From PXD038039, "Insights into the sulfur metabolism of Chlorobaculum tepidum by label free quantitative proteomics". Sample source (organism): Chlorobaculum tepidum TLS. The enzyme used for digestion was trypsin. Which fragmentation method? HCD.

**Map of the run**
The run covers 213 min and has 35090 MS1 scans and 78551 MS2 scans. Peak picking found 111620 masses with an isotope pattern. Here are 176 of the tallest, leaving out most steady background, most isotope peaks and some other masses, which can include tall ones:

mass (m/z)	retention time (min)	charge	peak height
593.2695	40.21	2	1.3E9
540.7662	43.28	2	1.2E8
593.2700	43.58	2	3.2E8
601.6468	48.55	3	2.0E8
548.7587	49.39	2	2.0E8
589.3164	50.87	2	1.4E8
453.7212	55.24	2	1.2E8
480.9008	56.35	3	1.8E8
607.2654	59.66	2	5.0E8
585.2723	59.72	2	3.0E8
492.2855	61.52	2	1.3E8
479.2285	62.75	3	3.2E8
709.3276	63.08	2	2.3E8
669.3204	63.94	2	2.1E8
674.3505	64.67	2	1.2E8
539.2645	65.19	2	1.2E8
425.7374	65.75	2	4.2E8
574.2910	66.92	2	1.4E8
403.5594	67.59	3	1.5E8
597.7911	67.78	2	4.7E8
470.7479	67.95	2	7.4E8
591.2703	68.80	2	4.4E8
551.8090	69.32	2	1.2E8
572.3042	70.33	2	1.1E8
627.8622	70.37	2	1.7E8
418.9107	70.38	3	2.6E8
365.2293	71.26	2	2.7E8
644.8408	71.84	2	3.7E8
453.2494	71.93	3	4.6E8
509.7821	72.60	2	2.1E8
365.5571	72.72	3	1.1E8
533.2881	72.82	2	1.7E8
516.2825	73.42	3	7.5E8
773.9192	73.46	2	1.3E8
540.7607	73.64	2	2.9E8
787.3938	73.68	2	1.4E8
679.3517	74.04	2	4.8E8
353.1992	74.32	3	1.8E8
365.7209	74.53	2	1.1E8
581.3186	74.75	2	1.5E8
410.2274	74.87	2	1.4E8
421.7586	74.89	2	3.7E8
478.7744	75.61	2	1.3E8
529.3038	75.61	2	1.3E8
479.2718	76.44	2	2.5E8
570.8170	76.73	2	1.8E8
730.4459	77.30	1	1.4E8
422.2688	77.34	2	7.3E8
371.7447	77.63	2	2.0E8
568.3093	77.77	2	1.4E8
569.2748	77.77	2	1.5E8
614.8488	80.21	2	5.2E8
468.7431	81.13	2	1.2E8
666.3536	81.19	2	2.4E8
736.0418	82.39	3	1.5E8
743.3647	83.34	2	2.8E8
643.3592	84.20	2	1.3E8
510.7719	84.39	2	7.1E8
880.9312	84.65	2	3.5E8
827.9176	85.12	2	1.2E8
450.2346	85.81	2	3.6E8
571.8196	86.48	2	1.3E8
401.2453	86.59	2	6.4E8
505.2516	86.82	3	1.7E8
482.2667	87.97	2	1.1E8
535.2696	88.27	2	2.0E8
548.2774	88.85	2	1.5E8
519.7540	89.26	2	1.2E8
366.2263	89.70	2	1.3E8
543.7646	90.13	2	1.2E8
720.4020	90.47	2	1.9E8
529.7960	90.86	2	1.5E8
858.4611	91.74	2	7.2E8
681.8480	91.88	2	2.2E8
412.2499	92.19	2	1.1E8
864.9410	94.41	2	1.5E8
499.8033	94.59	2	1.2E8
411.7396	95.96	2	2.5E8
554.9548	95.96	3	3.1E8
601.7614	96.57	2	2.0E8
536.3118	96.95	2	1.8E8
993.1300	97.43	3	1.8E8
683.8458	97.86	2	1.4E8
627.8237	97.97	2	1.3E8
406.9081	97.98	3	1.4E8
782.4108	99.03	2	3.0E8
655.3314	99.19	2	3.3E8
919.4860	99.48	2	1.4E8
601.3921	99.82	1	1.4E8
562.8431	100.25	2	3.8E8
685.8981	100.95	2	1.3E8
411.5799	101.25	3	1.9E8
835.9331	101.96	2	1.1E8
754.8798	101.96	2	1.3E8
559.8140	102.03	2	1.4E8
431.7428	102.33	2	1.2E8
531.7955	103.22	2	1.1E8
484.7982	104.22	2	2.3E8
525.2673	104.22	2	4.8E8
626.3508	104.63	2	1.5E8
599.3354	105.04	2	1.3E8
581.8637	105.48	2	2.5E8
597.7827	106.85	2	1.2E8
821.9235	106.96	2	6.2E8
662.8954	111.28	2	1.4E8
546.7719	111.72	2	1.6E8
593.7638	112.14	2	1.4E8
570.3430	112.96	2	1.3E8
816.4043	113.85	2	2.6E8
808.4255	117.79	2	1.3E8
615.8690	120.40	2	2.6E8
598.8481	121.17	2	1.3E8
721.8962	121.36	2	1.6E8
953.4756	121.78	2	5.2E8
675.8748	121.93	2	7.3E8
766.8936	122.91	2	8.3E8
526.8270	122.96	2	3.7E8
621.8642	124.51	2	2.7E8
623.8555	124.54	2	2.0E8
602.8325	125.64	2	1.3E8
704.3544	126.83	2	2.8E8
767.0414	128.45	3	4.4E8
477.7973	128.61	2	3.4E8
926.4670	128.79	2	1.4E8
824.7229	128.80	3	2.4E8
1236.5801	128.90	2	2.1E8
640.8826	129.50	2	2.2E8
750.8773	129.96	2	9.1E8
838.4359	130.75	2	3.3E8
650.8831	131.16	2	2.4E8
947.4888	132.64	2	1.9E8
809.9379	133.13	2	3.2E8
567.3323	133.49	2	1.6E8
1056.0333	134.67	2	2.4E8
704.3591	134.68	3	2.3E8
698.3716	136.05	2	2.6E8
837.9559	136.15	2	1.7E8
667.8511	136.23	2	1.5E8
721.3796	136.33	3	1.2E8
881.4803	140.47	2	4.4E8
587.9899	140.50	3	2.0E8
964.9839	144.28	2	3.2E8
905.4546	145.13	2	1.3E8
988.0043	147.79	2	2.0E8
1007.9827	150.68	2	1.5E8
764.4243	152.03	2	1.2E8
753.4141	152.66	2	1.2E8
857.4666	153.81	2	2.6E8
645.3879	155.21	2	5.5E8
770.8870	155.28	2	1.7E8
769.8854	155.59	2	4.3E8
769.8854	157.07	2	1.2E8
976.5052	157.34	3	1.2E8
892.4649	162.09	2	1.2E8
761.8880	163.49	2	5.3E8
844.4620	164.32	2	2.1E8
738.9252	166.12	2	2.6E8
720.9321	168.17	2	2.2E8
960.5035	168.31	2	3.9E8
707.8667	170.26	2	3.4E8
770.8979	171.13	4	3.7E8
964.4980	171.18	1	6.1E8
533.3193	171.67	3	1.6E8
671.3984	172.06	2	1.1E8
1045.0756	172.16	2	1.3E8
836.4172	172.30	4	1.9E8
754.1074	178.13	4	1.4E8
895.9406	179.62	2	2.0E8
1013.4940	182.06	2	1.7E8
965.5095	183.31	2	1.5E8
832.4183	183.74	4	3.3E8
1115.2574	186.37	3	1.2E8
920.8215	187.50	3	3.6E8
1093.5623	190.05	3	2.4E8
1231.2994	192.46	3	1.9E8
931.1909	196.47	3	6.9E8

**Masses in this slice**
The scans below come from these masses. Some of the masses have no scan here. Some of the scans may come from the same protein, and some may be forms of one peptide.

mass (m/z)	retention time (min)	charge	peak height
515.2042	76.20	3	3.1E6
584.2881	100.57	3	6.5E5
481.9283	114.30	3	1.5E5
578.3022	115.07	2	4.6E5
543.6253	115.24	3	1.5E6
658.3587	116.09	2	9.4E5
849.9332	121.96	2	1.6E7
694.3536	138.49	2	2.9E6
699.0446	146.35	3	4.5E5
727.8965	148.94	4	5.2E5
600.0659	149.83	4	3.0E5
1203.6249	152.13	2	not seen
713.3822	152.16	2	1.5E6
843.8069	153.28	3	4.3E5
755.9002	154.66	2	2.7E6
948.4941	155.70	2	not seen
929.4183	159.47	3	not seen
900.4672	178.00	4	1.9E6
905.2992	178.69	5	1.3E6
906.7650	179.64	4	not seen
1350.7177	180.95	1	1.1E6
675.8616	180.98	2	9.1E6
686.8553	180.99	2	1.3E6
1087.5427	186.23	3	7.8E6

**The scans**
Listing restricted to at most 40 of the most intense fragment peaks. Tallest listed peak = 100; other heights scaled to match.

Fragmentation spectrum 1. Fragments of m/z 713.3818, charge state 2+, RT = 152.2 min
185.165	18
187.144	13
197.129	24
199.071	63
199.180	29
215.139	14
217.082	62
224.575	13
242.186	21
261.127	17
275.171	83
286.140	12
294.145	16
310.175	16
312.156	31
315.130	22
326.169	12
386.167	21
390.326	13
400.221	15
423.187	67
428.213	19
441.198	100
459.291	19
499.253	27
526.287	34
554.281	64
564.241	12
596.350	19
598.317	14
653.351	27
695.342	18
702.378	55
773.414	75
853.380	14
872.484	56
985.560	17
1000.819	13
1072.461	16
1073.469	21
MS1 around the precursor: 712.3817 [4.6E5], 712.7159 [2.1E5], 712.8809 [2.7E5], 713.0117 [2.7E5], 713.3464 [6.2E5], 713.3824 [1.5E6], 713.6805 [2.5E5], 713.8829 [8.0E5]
Best candidate: [Glu->pyro-Glu]-ELSEIVAGADALKQ (confidence 0.75)
Protein: ATP synthase gamma chain (atpG, Q8KAW9), if the peptide is right
Interpreted peaks: 441.20: b4; 275.17: y2; 773.41: y8; 423.19: b4-H2O; 554.28: b5; 199.07: internal SE-H2O; 217.08: internal SE; 872.48: y9; 702.38: y7; 526.29: a5; 312.16: b3; 653.35: b6; 197.13: a2; 315.13: internal AGAD; 242.19: internal LK; 459.29: y4; 985.56: y10; 294.15: b3-H2O

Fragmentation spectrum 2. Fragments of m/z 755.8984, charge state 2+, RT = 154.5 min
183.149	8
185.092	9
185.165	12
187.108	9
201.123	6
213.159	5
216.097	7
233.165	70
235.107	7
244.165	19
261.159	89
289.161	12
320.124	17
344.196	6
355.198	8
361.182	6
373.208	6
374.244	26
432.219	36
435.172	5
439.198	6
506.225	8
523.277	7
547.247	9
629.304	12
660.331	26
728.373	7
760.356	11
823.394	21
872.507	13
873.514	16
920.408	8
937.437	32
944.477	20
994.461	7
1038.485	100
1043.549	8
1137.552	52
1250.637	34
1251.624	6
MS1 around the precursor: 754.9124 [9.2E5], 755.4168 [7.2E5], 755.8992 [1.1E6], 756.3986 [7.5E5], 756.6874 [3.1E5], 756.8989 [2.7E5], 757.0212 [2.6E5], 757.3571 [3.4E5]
Best candidate: LFLVTNYLDAADR (confidence 0.99)
Protein: Anthranilate synthase component 1 (trpE, Q8KCH3)
Interpreted peaks: 1038.49: y9; 261.16: b2; 233.17: a2; 1137.55: y10; 432.22: y4; 1250.64: y11; 937.44: y8; 374.24: b3; 660.33: y6; 823.39: y7; 185.17: internal LV-CO; 547.25: y5; 506.23: internal NYLD; 920.41: y8-NH3; 216.10: internal TN; 361.18: y3; 201.12: internal VT; 213.16: internal LV

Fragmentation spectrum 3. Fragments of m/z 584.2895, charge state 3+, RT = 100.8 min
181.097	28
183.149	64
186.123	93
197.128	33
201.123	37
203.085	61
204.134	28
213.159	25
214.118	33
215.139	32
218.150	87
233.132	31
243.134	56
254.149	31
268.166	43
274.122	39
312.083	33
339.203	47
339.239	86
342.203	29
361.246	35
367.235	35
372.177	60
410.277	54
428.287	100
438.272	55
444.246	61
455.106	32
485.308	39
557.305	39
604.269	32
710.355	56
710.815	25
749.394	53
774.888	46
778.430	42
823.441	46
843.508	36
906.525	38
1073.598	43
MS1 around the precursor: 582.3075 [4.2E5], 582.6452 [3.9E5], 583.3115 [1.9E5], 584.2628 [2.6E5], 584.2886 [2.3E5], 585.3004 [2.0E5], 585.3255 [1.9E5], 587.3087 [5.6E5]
Best candidate: MAAMDSATENAKELIR (confidence 0.90)
Protein: ATP synthase gamma chain (atpG, Q8KAW9)
Interpreted peaks: 203.09: b2; 774.89: y14²⁺; 1073.60: y9; 274.12: b3; 843.51: y7

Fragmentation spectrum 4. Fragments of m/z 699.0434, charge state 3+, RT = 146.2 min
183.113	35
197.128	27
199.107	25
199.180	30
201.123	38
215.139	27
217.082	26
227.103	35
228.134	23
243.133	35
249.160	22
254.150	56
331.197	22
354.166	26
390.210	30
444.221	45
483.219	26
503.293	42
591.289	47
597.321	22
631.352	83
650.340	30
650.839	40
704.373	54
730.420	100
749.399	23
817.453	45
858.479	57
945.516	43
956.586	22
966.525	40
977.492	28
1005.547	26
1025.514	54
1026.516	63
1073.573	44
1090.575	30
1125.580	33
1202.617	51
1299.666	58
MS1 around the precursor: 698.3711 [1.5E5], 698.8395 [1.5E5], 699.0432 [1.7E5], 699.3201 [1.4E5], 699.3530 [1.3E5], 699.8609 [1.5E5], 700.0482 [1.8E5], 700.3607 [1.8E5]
Best candidate: AKEYILSGDIFQVQISQR (confidence 0.90)
Protein: Anthranilate synthase component 1 (trpE, Q8KCH3)
Interpreted peaks: 730.42: y6; 631.35: y5; 858.48: y7; 503.29: y4; 183.11: b2-NH3; 1090.58: b10; 390.21: y3; 977.49: b9; 1005.55: y8

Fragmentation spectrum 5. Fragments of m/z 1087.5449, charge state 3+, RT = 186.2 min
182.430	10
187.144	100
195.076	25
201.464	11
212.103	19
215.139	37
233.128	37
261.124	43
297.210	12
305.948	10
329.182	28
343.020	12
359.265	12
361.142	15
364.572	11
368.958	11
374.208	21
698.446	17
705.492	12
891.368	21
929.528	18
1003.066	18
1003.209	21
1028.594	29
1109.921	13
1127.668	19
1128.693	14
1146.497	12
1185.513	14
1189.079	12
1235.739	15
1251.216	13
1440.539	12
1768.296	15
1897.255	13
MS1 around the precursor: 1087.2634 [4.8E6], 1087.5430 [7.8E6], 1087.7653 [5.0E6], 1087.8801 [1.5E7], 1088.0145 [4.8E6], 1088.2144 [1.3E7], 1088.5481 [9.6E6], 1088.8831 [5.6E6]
Best candidate: TINPSPYLYFFDFEDFHVVGSSPELLVK (confidence 0.90)
Protein: Anthranilate synthase component 1 (trpE, Q8KCH3)
Interpreted peaks: 187.14: a2; 215.14: b2; 1028.59: y10; 329.18: b3; 374.21: internal PYL; 1127.67: y11; 929.53: y9; 698.45: y6; 359.27: y3

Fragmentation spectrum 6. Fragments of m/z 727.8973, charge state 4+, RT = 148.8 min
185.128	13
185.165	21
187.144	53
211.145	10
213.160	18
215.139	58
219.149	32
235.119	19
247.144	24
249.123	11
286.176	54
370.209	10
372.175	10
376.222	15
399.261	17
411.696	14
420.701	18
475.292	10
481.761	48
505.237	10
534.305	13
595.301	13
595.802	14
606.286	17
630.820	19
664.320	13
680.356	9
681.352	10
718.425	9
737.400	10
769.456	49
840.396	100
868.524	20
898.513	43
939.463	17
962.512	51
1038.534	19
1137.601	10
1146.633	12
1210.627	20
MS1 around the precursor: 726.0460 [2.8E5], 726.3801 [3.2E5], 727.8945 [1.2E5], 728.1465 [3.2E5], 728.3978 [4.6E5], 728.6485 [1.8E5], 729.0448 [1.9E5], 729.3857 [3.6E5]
Best candidate: TLALLGGDGGAIKPHADLAVVVPHTGSADR (confidence 0.90)
Protein: Phosphoheptose isomerase (gmhA, Q8KAW3)
Interpreted peaks: 840.40: y8; 215.14: b2; 286.18: b3; 187.14: a2; 1038.53: y10; 235.12: internal PH; 420.70: y8²⁺; 606.29: y6; 399.26: b4; 939.46: y9; 411.70: y8-H2O²⁺; 185.13: internal LA; 372.18: y7²⁺; 505.24: y5; 1137.60: y11
Likely also present: FVFTPM[Oxidation]IAPYVR, charge 2, m/z 728.89; its peaks: 247.14: b2; 534.31: y4; 718.43: y6; 962.51: y8; 1210.63: y10

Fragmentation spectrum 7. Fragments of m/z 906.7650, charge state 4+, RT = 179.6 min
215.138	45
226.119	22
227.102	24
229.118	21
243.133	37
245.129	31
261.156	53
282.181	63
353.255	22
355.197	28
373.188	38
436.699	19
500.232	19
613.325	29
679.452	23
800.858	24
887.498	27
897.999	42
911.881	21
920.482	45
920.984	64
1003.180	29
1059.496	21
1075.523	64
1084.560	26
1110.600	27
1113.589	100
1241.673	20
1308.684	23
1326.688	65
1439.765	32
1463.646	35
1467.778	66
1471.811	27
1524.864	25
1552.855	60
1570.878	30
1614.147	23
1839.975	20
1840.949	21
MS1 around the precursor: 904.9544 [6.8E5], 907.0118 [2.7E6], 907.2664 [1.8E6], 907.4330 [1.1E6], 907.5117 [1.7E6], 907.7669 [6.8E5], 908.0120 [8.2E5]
Best candidate: IDELAALLQKPLVPALVPFQPEKPEPVISNTTR (confidence 0.90)
Protein: Anthranilate synthase component 1 (trpE, Q8KCH3)
Interpreted peaks: 1113.59: y10; 1467.78: y13; 920.98: y16²⁺ iso1; 282.18: internal PAL; 920.48: y16²⁺; 373.19: internal PFQ; 613.33: b6; 355.20: internal PEK; 887.50: y8; 1110.60: y20²⁺; 229.12: b2; 1839.98: y16; 1241.67: y11

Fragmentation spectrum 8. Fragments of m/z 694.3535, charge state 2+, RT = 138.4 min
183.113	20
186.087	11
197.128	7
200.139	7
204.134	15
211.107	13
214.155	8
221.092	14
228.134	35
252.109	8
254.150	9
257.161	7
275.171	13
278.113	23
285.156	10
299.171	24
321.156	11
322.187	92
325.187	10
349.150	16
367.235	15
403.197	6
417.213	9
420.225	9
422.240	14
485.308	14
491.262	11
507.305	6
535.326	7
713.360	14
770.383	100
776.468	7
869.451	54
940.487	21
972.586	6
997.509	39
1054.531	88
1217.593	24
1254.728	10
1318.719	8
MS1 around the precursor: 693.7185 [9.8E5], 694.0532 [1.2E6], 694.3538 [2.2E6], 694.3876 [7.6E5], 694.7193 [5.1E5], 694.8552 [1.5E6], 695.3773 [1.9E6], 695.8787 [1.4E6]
Best candidate: GLYGGAVGYLDFR (confidence 0.99)
Protein: Anthranilate synthase component 1 (trpE, Q8KCH3)
Interpreted peaks: 770.38: y6; 322.19: y2; 1054.53: y10; 869.45: y7; 997.51: y9; 1217.59: y11; 278.11: internal YGG; 940.49: y8; 349.15: internal YGGA; 221.09: internal YG; 713.36: y5; 186.09: internal GGA; 285.16: internal GGAV
Likely also present: LNAIVNHPTM[Oxidation]PVQIIFAGK, charge 3, m/z 693.72; its peaks: 204.13: y2; 228.13: b2; 275.17: y3; 299.17: b3; 422.24: y4; 535.33: y5; 776.47: y7; 972.59: y9

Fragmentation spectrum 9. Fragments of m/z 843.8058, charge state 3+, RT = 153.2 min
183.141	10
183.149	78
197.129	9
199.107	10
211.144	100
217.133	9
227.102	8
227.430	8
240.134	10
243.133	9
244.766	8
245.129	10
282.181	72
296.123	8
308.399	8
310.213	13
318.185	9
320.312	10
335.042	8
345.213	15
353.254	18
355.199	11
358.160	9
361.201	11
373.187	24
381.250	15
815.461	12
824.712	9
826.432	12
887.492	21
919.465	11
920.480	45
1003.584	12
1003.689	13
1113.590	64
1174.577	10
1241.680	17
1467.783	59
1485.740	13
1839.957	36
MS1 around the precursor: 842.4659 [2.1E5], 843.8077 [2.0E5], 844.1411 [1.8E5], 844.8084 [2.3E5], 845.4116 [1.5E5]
Relative to scan 7, the neutral mass is about 1094.64 Da lighter. The peaks in common include scan 7's y8, y10, y11, y13, y16 and y16²⁺.
Best candidate: PLVPALVPFQPEKPEPVISNTTR (confidence 0.85)
Protein: Anthranilate synthase component 1 (trpE, Q8KCH3)
Interpreted peaks: 211.14: b2; 183.15: a2; 282.18: internal PAL; 1113.59: y10; 1467.78: y13; 920.48: y16²⁺; 1839.96: y16; 373.19: internal PFQ; 887.49: y8; 1241.68: y11; 381.25: internal LVPA; 310.21: b3; 355.20: internal PEK; 245.13: internal PF; 199.11: internal PE-CO; 217.13: internal PF-CO; 197.13: internal VP; 227.10: internal PE

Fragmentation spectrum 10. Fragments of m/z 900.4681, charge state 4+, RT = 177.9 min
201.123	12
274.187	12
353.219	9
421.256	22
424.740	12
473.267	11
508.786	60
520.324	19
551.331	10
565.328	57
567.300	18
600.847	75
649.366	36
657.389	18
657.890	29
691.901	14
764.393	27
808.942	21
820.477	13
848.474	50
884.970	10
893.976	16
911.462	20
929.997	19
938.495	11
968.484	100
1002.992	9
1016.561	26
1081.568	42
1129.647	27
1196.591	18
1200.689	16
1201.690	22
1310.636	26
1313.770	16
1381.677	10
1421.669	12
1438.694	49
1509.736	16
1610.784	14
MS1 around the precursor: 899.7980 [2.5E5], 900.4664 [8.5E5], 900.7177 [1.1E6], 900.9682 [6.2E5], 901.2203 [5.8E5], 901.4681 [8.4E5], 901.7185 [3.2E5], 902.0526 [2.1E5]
Best candidate: SSVHRPALPAIALSTDTSALTAGANDLGFDEVFVR (confidence 0.99)
Protein: Phosphoheptose isomerase (gmhA, Q8KAW3)
Interpreted peaks: 968.48: y8; 600.85: b12²⁺; 508.79: b10²⁺; 565.33: b11²⁺; 848.47: b8; 1438.69: y13; 1081.57: y9; 649.37: y5; 764.39: y6; 1129.65: b11; 1310.64: y11; 1016.56: b10; 421.26: y3; 1201.69: b12 iso1; 808.94: b16²⁺; 911.46: y7; 520.32: y4; 1196.59: y10; 657.39: b13²⁺; 567.30: b5; 893.98: b18-H2O²⁺; 1509.74: y14; 1313.77: b13; 1200.69: b12; 691.90: b14-H2O²⁺; 1610.78: y15; 820.48: a8; 424.74: b8²⁺; 274.19: y2; 1421.67: y13-NH3; 201.12: internal LS; 473.27: b9²⁺; 938.50: b19²⁺; 1381.68: y12; 353.22: internal ALPA

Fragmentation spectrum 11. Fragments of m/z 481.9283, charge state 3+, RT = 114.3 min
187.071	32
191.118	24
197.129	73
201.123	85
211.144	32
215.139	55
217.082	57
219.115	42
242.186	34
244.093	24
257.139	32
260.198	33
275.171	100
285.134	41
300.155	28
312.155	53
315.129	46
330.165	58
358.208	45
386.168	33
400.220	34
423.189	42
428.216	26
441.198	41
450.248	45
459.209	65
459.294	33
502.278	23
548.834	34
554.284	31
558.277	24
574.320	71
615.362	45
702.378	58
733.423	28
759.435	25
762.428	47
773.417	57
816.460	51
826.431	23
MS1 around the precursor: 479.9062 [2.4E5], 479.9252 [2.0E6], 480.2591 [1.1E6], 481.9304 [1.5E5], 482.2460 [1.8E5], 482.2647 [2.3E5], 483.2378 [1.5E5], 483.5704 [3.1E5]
Best candidate: ELSEIVAGADALKQ (confidence 0.99)
Protein: ATP synthase gamma chain (atpG, Q8KAW9)
Interpreted peaks: 275.17: y2; 574.32: y5; 459.21: b4; 330.17: b3; 702.38: y7; 773.42: y8; 215.14: a2; 312.16: b3-H2O; 315.13: internal AGAD; 441.20: b4-H2O; 459.29: y4; 554.28: b5-H2O; 300.16: internal DAL; 244.09: internal GAD

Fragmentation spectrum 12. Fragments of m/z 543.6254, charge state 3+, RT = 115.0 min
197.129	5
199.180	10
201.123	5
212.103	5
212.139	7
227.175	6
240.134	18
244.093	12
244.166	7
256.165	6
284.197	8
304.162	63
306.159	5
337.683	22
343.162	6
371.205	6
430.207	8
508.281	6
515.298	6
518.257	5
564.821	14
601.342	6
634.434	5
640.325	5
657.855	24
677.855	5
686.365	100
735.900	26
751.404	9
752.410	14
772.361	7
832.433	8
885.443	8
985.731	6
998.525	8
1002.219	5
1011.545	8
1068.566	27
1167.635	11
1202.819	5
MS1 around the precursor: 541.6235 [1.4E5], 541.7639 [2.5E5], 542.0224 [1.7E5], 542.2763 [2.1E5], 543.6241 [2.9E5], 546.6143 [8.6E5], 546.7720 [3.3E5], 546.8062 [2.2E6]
Best candidate: GTVGGEILLDVRDER (confidence 0.99)
Protein: Anthranilate synthase component 1 (trpE, Q8KCH3)
Interpreted peaks: 686.37: y12²⁺; 304.16: y2; 735.90: y13²⁺; 657.86: y11²⁺; 337.68: y5²⁺; 240.13: b3-H2O; 564.82: y9²⁺; 244.09: internal GGE; 199.18: internal IL-CO; 998.53: y8-NH3; 885.44: y7-NH3; 772.36: y6-NH3; 343.16: internal VGGE; 508.28: y8²⁺; 227.18: internal IL; 371.21: internal DVR; 201.12: internal TV; 677.86: y12-NH3²⁺

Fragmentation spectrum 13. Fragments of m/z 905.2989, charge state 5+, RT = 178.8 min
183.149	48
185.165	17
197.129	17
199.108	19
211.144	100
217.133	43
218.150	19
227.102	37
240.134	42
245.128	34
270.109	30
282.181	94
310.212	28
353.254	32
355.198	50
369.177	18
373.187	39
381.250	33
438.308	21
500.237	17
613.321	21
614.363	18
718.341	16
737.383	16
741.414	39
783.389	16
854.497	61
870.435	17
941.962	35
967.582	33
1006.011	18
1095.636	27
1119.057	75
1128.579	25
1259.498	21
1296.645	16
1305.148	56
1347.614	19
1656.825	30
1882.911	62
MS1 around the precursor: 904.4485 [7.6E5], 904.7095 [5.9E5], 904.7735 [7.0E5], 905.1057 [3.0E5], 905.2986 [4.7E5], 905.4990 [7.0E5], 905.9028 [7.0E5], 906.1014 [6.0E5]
Best candidate: KIDELAALLQKPLVPALVPFQPEKPEPVISNTTRDEYYAK as its M+1 isotope (confidence 0.90)
Protein: Anthranilate synthase component 1 (trpE, Q8KCH3)
Interpreted peaks: 282.18: internal PAL; 1119.06: y19²⁺; 1882.91: y16; 854.50: b8; 1305.15: y22²⁺; 355.20: internal PEK; 373.19: internal PFQ; 741.41: b7; 941.96: y16²⁺; 967.58: b9; 381.25: internal LVPA; 1656.83: y14; 310.21: internal PLV; 1095.64: b10; 438.31: internal KPLV; 218.15: y2; 1347.61: y11; 1006.01: y17²⁺; 870.44: y22³⁺; 1296.65: y22-NH3²⁺

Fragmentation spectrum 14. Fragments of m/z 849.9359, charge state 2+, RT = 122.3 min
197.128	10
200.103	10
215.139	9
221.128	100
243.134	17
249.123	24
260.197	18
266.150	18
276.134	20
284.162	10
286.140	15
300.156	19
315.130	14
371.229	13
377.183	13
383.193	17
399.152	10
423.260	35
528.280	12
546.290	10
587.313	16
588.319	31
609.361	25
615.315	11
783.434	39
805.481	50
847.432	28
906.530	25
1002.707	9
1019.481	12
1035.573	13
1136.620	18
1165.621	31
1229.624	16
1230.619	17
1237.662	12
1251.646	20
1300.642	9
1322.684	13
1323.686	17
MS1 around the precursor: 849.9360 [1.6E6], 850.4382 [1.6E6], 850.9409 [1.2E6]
Best candidate: TFQADTETPVSVYLK (confidence 0.99)
Protein: Anthranilate synthase component 1 (trpE, Q8KCH3)
Interpreted peaks: 221.13: a2; 805.48: y7; 423.26: y3; 609.36: y5; 906.53: y8; 249.12: b2; 276.13: internal FQ; 1251.65: y11; 260.20: y2; 1136.62: y10; 266.15: internal PVS-H2O; 1323.69: y12 iso1; 315.13: internal QAD; 377.18: b3; 1322.68: y12; 1035.57: y9; 546.29: internal PVSVY; 200.10: internal QA; 284.16: internal PVS; 197.13: internal PV
Likely also present: IEGVAPLGDPVEM[Oxidation]TVR, charge 2, m/z 849.94; its peaks: 243.13: b2; 300.16: b3; 847.43: y7; 1019.48: y9; 1229.62: y11

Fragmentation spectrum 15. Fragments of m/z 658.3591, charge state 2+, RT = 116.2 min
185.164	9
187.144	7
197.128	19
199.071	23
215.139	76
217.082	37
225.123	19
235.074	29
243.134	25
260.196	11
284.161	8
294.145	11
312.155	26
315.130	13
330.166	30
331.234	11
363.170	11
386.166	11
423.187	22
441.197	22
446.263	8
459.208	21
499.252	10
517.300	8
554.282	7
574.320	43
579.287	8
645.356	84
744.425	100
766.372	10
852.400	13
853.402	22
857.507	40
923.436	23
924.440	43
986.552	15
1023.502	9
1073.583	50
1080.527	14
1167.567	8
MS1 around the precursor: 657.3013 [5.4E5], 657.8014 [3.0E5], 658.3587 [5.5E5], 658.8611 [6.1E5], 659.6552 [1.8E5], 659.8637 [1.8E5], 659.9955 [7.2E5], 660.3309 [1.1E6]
Compared with scan 11, the neutral mass is about 128.06 Da lighter. Recurring here: that scan's b3 and b4. Moved by the same mass: that scan's y4 to 331.23 (y3 here), y5 to 446.26 (y4 here), y7 to 574.32 (y6 here), y8 to 645.36 (y7 here).
Best candidate: ELSEIVAGADALK (confidence 0.99)
Protein: ATP synthase gamma chain (atpG, Q8KAW9)
Interpreted peaks: 744.43: y8; 645.36: y7; 215.14: a2; 1073.58: y11; 574.32: y6; 857.51: y9; 217.08: internal SE; 330.17: b3; 312.16: b3-H2O; 243.13: b2; 199.07: internal SE-H2O; 441.20: b4-H2O; 459.21: b4; 225.12: b2-H2O; 986.55: y10; 315.13: internal AGAD; 331.23: y3; 260.20: y2; 446.26: y4; 517.30: y5; 554.28: b5-H2O

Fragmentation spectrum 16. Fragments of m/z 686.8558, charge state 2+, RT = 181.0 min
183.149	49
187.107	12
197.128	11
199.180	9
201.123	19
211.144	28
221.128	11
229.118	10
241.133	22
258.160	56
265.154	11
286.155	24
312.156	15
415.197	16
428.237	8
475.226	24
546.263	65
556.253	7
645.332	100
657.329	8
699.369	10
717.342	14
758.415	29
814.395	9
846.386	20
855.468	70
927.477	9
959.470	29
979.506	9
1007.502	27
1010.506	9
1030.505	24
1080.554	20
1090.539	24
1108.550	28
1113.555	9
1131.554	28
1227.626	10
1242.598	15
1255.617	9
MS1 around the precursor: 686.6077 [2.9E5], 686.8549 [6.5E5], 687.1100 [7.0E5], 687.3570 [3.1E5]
Best candidate: AGLTALESIETFV and a sodium ion in place of a proton (+21.982 Da), position not fixed by the fragments (confidence 0.90)
Protein: Anthranilate synthase component 1 (trpE, Q8KCH3)
Interpreted peaks: 959.47: y8; 1131.55: y10; 1108.55: b11; 1007.50: b10; 1030.51: y9; 1090.54: b11-H2O; 846.39: y7; 1080.55: a11; 265.15: y2; 1227.63: a12; 1255.62: b12; 979.51: a10

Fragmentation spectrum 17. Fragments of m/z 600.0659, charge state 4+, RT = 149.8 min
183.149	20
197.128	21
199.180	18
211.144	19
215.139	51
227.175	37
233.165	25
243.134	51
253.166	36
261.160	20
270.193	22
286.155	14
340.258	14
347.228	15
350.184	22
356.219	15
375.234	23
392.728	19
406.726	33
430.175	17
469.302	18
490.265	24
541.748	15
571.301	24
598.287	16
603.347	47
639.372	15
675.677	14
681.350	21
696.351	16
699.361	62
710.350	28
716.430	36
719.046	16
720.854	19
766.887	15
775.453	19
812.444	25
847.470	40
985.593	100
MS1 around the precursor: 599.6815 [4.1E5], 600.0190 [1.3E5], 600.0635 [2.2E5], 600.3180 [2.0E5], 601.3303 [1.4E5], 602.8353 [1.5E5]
Best candidate: ELISDEKERAEHLMLIDLSR (confidence 0.90)
Protein: Anthranilate synthase component 1 (trpE, Q8KCH3)
Interpreted peaks: 243.13: b2; 215.14: a2; 603.35: y5; 847.47: y7; 716.43: y6; 710.35: b12-H2O²⁺; 490.27: y4; 375.23: y3; 681.35: y17³⁺; 719.05: y18³⁺; 766.89: b13-H2O²⁺; 356.22: b3
Likely also present: LRPGM[Oxidation]QIPLSELVTVK, charge 3, m/z 599.68; its peaks: 270.19: b2; 347.23: y3; 571.30: b5; 699.36: b6; 775.45: y7; 812.44: b7; 985.59: y9

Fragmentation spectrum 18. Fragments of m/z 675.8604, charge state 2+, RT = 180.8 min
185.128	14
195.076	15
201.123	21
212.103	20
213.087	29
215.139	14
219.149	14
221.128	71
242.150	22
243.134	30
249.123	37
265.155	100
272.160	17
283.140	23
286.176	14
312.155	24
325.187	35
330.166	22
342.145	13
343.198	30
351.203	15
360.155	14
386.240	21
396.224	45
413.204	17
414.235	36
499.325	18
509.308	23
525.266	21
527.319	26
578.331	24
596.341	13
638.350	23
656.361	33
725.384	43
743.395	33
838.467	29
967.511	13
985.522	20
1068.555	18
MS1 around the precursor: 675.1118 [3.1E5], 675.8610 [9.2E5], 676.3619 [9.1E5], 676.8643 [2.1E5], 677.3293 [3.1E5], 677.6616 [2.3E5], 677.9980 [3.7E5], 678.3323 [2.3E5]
Best candidate: AGLTALESIETFV (confidence 0.99)
Protein: Anthranilate synthase component 1 (trpE, Q8KCH3)
Interpreted peaks: 265.16: y2; 221.13: internal TF-CO; 396.22: b5-H2O; 725.38: b8-H2O; 249.12: internal TF; 414.24: b5; 325.19: b4-H2O; 656.36: b7; 743.40: b8; 243.13: internal LE; 343.20: b4; 838.47: b9-H2O; 527.32: b6; 312.16: internal LES-H2O; 638.35: b7-H2O; 509.31: b6-H2O; 330.17: internal LES; 242.15: b3; 386.24: a5; 201.12: internal SI; 985.52: b10; 1068.56: b11-H2O; 499.33: a6; 272.16: internal GLT; 185.13: internal AL; 286.18: internal LTA; 215.14: internal LT; 967.51: b10-H2O

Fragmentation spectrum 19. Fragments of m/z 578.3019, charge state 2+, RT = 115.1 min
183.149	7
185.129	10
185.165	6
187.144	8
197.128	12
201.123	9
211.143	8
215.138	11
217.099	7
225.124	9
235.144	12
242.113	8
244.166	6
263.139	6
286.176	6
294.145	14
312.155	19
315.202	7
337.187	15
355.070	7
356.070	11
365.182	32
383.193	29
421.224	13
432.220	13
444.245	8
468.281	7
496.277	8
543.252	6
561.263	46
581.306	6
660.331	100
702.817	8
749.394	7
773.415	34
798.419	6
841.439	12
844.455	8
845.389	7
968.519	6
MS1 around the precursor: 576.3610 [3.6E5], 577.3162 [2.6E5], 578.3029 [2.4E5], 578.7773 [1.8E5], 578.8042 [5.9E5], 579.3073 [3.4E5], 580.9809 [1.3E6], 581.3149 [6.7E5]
Best candidate: [Gln->pyro-Glu]-QLSAIVEQER (confidence 0.99)
Protein: Anthranilate synthase component 1 (trpE, Q8KCH3)
Interpreted peaks: 660.33: y5; 561.26: y4; 773.42: y6; 365.18: b4-H2O; 383.19: b4; 312.16: b3; 294.15: b3-H2O; 432.22: y3; 197.13: a2; 185.13: internal AI; 201.12: internal LS; 225.12: b2; 844.46: y7; 496.28: b5; 468.28: a5; 543.25: y4-H2O

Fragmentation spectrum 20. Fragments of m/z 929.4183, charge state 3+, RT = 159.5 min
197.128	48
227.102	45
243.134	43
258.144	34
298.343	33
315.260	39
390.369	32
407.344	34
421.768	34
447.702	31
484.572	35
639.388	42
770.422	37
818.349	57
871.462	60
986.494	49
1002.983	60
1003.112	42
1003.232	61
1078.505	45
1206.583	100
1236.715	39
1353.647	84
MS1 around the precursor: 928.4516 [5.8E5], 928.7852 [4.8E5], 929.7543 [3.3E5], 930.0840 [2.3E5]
Best candidate: SGSQQM[Oxidation]STSGVFGYFGYDTMHLIEK (confidence 0.90)
Protein: Anthranilate synthase component 1 (trpE, Q8KCH3)
Interpreted peaks: 1206.58: y10; 1353.65: y11; 871.46: y7; 986.49: y8; 639.39: y5; 770.42: y6; 258.14: y2-H2O

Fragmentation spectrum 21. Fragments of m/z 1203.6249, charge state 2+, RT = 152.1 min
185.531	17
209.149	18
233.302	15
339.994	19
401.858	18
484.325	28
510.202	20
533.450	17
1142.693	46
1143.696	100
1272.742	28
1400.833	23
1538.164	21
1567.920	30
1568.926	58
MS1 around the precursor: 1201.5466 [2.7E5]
Best candidate: SFSDNTADPAKEPSFILTPLVR as its M+1 isotope (confidence 0.60)
Protein: Anthranilate synthase component 1 (trpE, Q8KCH3), if the peptide is right
Interpreted peaks: 1143.70: y10 iso1; 1568.93: y14 iso1; 1142.69: y10; 1567.92: y14; 484.33: y4

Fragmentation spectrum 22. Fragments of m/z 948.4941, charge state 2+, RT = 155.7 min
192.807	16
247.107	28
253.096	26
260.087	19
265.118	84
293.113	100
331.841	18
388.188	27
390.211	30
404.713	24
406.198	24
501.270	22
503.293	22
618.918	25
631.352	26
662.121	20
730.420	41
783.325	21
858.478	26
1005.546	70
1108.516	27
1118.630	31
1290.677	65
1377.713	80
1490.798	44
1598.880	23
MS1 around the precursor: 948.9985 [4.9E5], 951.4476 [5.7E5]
Relative to scan 4, the neutral mass is about 199.13 Da lighter. Recurring here: that scan's y3, y4, y5, y6, y7 and y8.
Best candidate: EYILSGDIFQVQISQR (confidence 0.99)
Protein: Anthranilate synthase component 1 (trpE, Q8KCH3)
Interpreted peaks: 293.11: b2; 265.12: a2; 1377.71: y12; 1005.55: y8; 1290.68: y11; 1490.80: y13; 730.42: y6; 1118.63: y9; 390.21: y3; 388.19: b3-H2O; 858.48: y7; 631.35: y5; 406.20: b3; 501.27: b4-H2O; 503.29: y4; 260.09: internal SGD

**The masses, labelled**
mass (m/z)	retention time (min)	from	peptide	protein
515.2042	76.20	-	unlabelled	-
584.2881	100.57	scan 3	MAAMDSATENAKELIR	atpG
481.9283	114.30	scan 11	ELSEIVAGADALKQ	atpG
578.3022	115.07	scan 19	[Gln->pyro-Glu]-QLSAIVEQER	trpE
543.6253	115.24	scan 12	GTVGGEILLDVRDER	trpE
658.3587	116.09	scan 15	ELSEIVAGADALK	atpG
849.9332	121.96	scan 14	TFQADTETPVSVYLK	trpE
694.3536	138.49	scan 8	GLYGGAVGYLDFR	trpE
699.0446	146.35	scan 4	AKEYILSGDIFQVQISQR	trpE
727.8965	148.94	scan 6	TLALLGGDGGAIKPHADLAVVVPHTGSADR	gmhA
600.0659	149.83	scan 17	ELISDEKERAEHLMLIDLSR	trpE
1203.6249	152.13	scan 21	SFSDNTADPAKEPSFILTPLVR as its M+1 isotope (uncertain)	trpE, if the peptide is right
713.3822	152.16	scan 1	[Glu->pyro-Glu]-ELSEIVAGADALKQ (uncertain)	atpG, if the peptide is right
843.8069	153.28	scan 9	PLVPALVPFQPEKPEPVISNTTR	trpE
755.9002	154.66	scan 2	LFLVTNYLDAADR	trpE
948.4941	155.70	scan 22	EYILSGDIFQVQISQR	trpE
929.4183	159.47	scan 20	SGSQQM[Oxidation]STSGVFGYFGYDTMHLIEK	trpE
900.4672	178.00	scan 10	SSVHRPALPAIALSTDTSALTAGANDLGFDEVFVR	gmhA
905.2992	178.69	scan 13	KIDELAALLQKPLVPALVPFQPEKPEPVISNTTRDEYYAK as its M+1 isotope	trpE
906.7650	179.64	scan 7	IDELAALLQKPLVPALVPFQPEKPEPVISNTTR	trpE
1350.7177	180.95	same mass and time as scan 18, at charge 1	AGLTALESIETFV	trpE
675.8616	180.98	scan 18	AGLTALESIETFV	trpE
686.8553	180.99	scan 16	AGLTALESIETFV, carrying a sodium ion in place of a proton (+21.982 Da) at an undetermined site	trpE
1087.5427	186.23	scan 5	TINPSPYLYFFDFEDFHVVGSSPELLVK	trpE

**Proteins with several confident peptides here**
- Scans 2, 4, 5, 7, 8, 9, 12, 13, 14, 16, 17, 18, 19, 20 and 22: 14 peptides of Anthranilate synthase component 1 (trpE, Q8KCH3). These scans cover residues 26-40, 74-88, 91-100, 123-147, 180-192, 198-237, 241-258, 276-303, 338-357, 434-446 and 492-504 of its 504 residues. Scan 21 may belong here too.
- Scans 3, 11 and 15: 3 peptides of ATP synthase gamma chain (atpG, Q8KAW9). These scans cover residues 247-262 and 279-292 of its 292 residues. Scan 1 may belong here too.
- Scans 6 and 10: 2 peptides of Phosphoheptose isomerase (gmhA, Q8KAW3). These scans cover residues 85-119 and 157-186 of its 209 residues.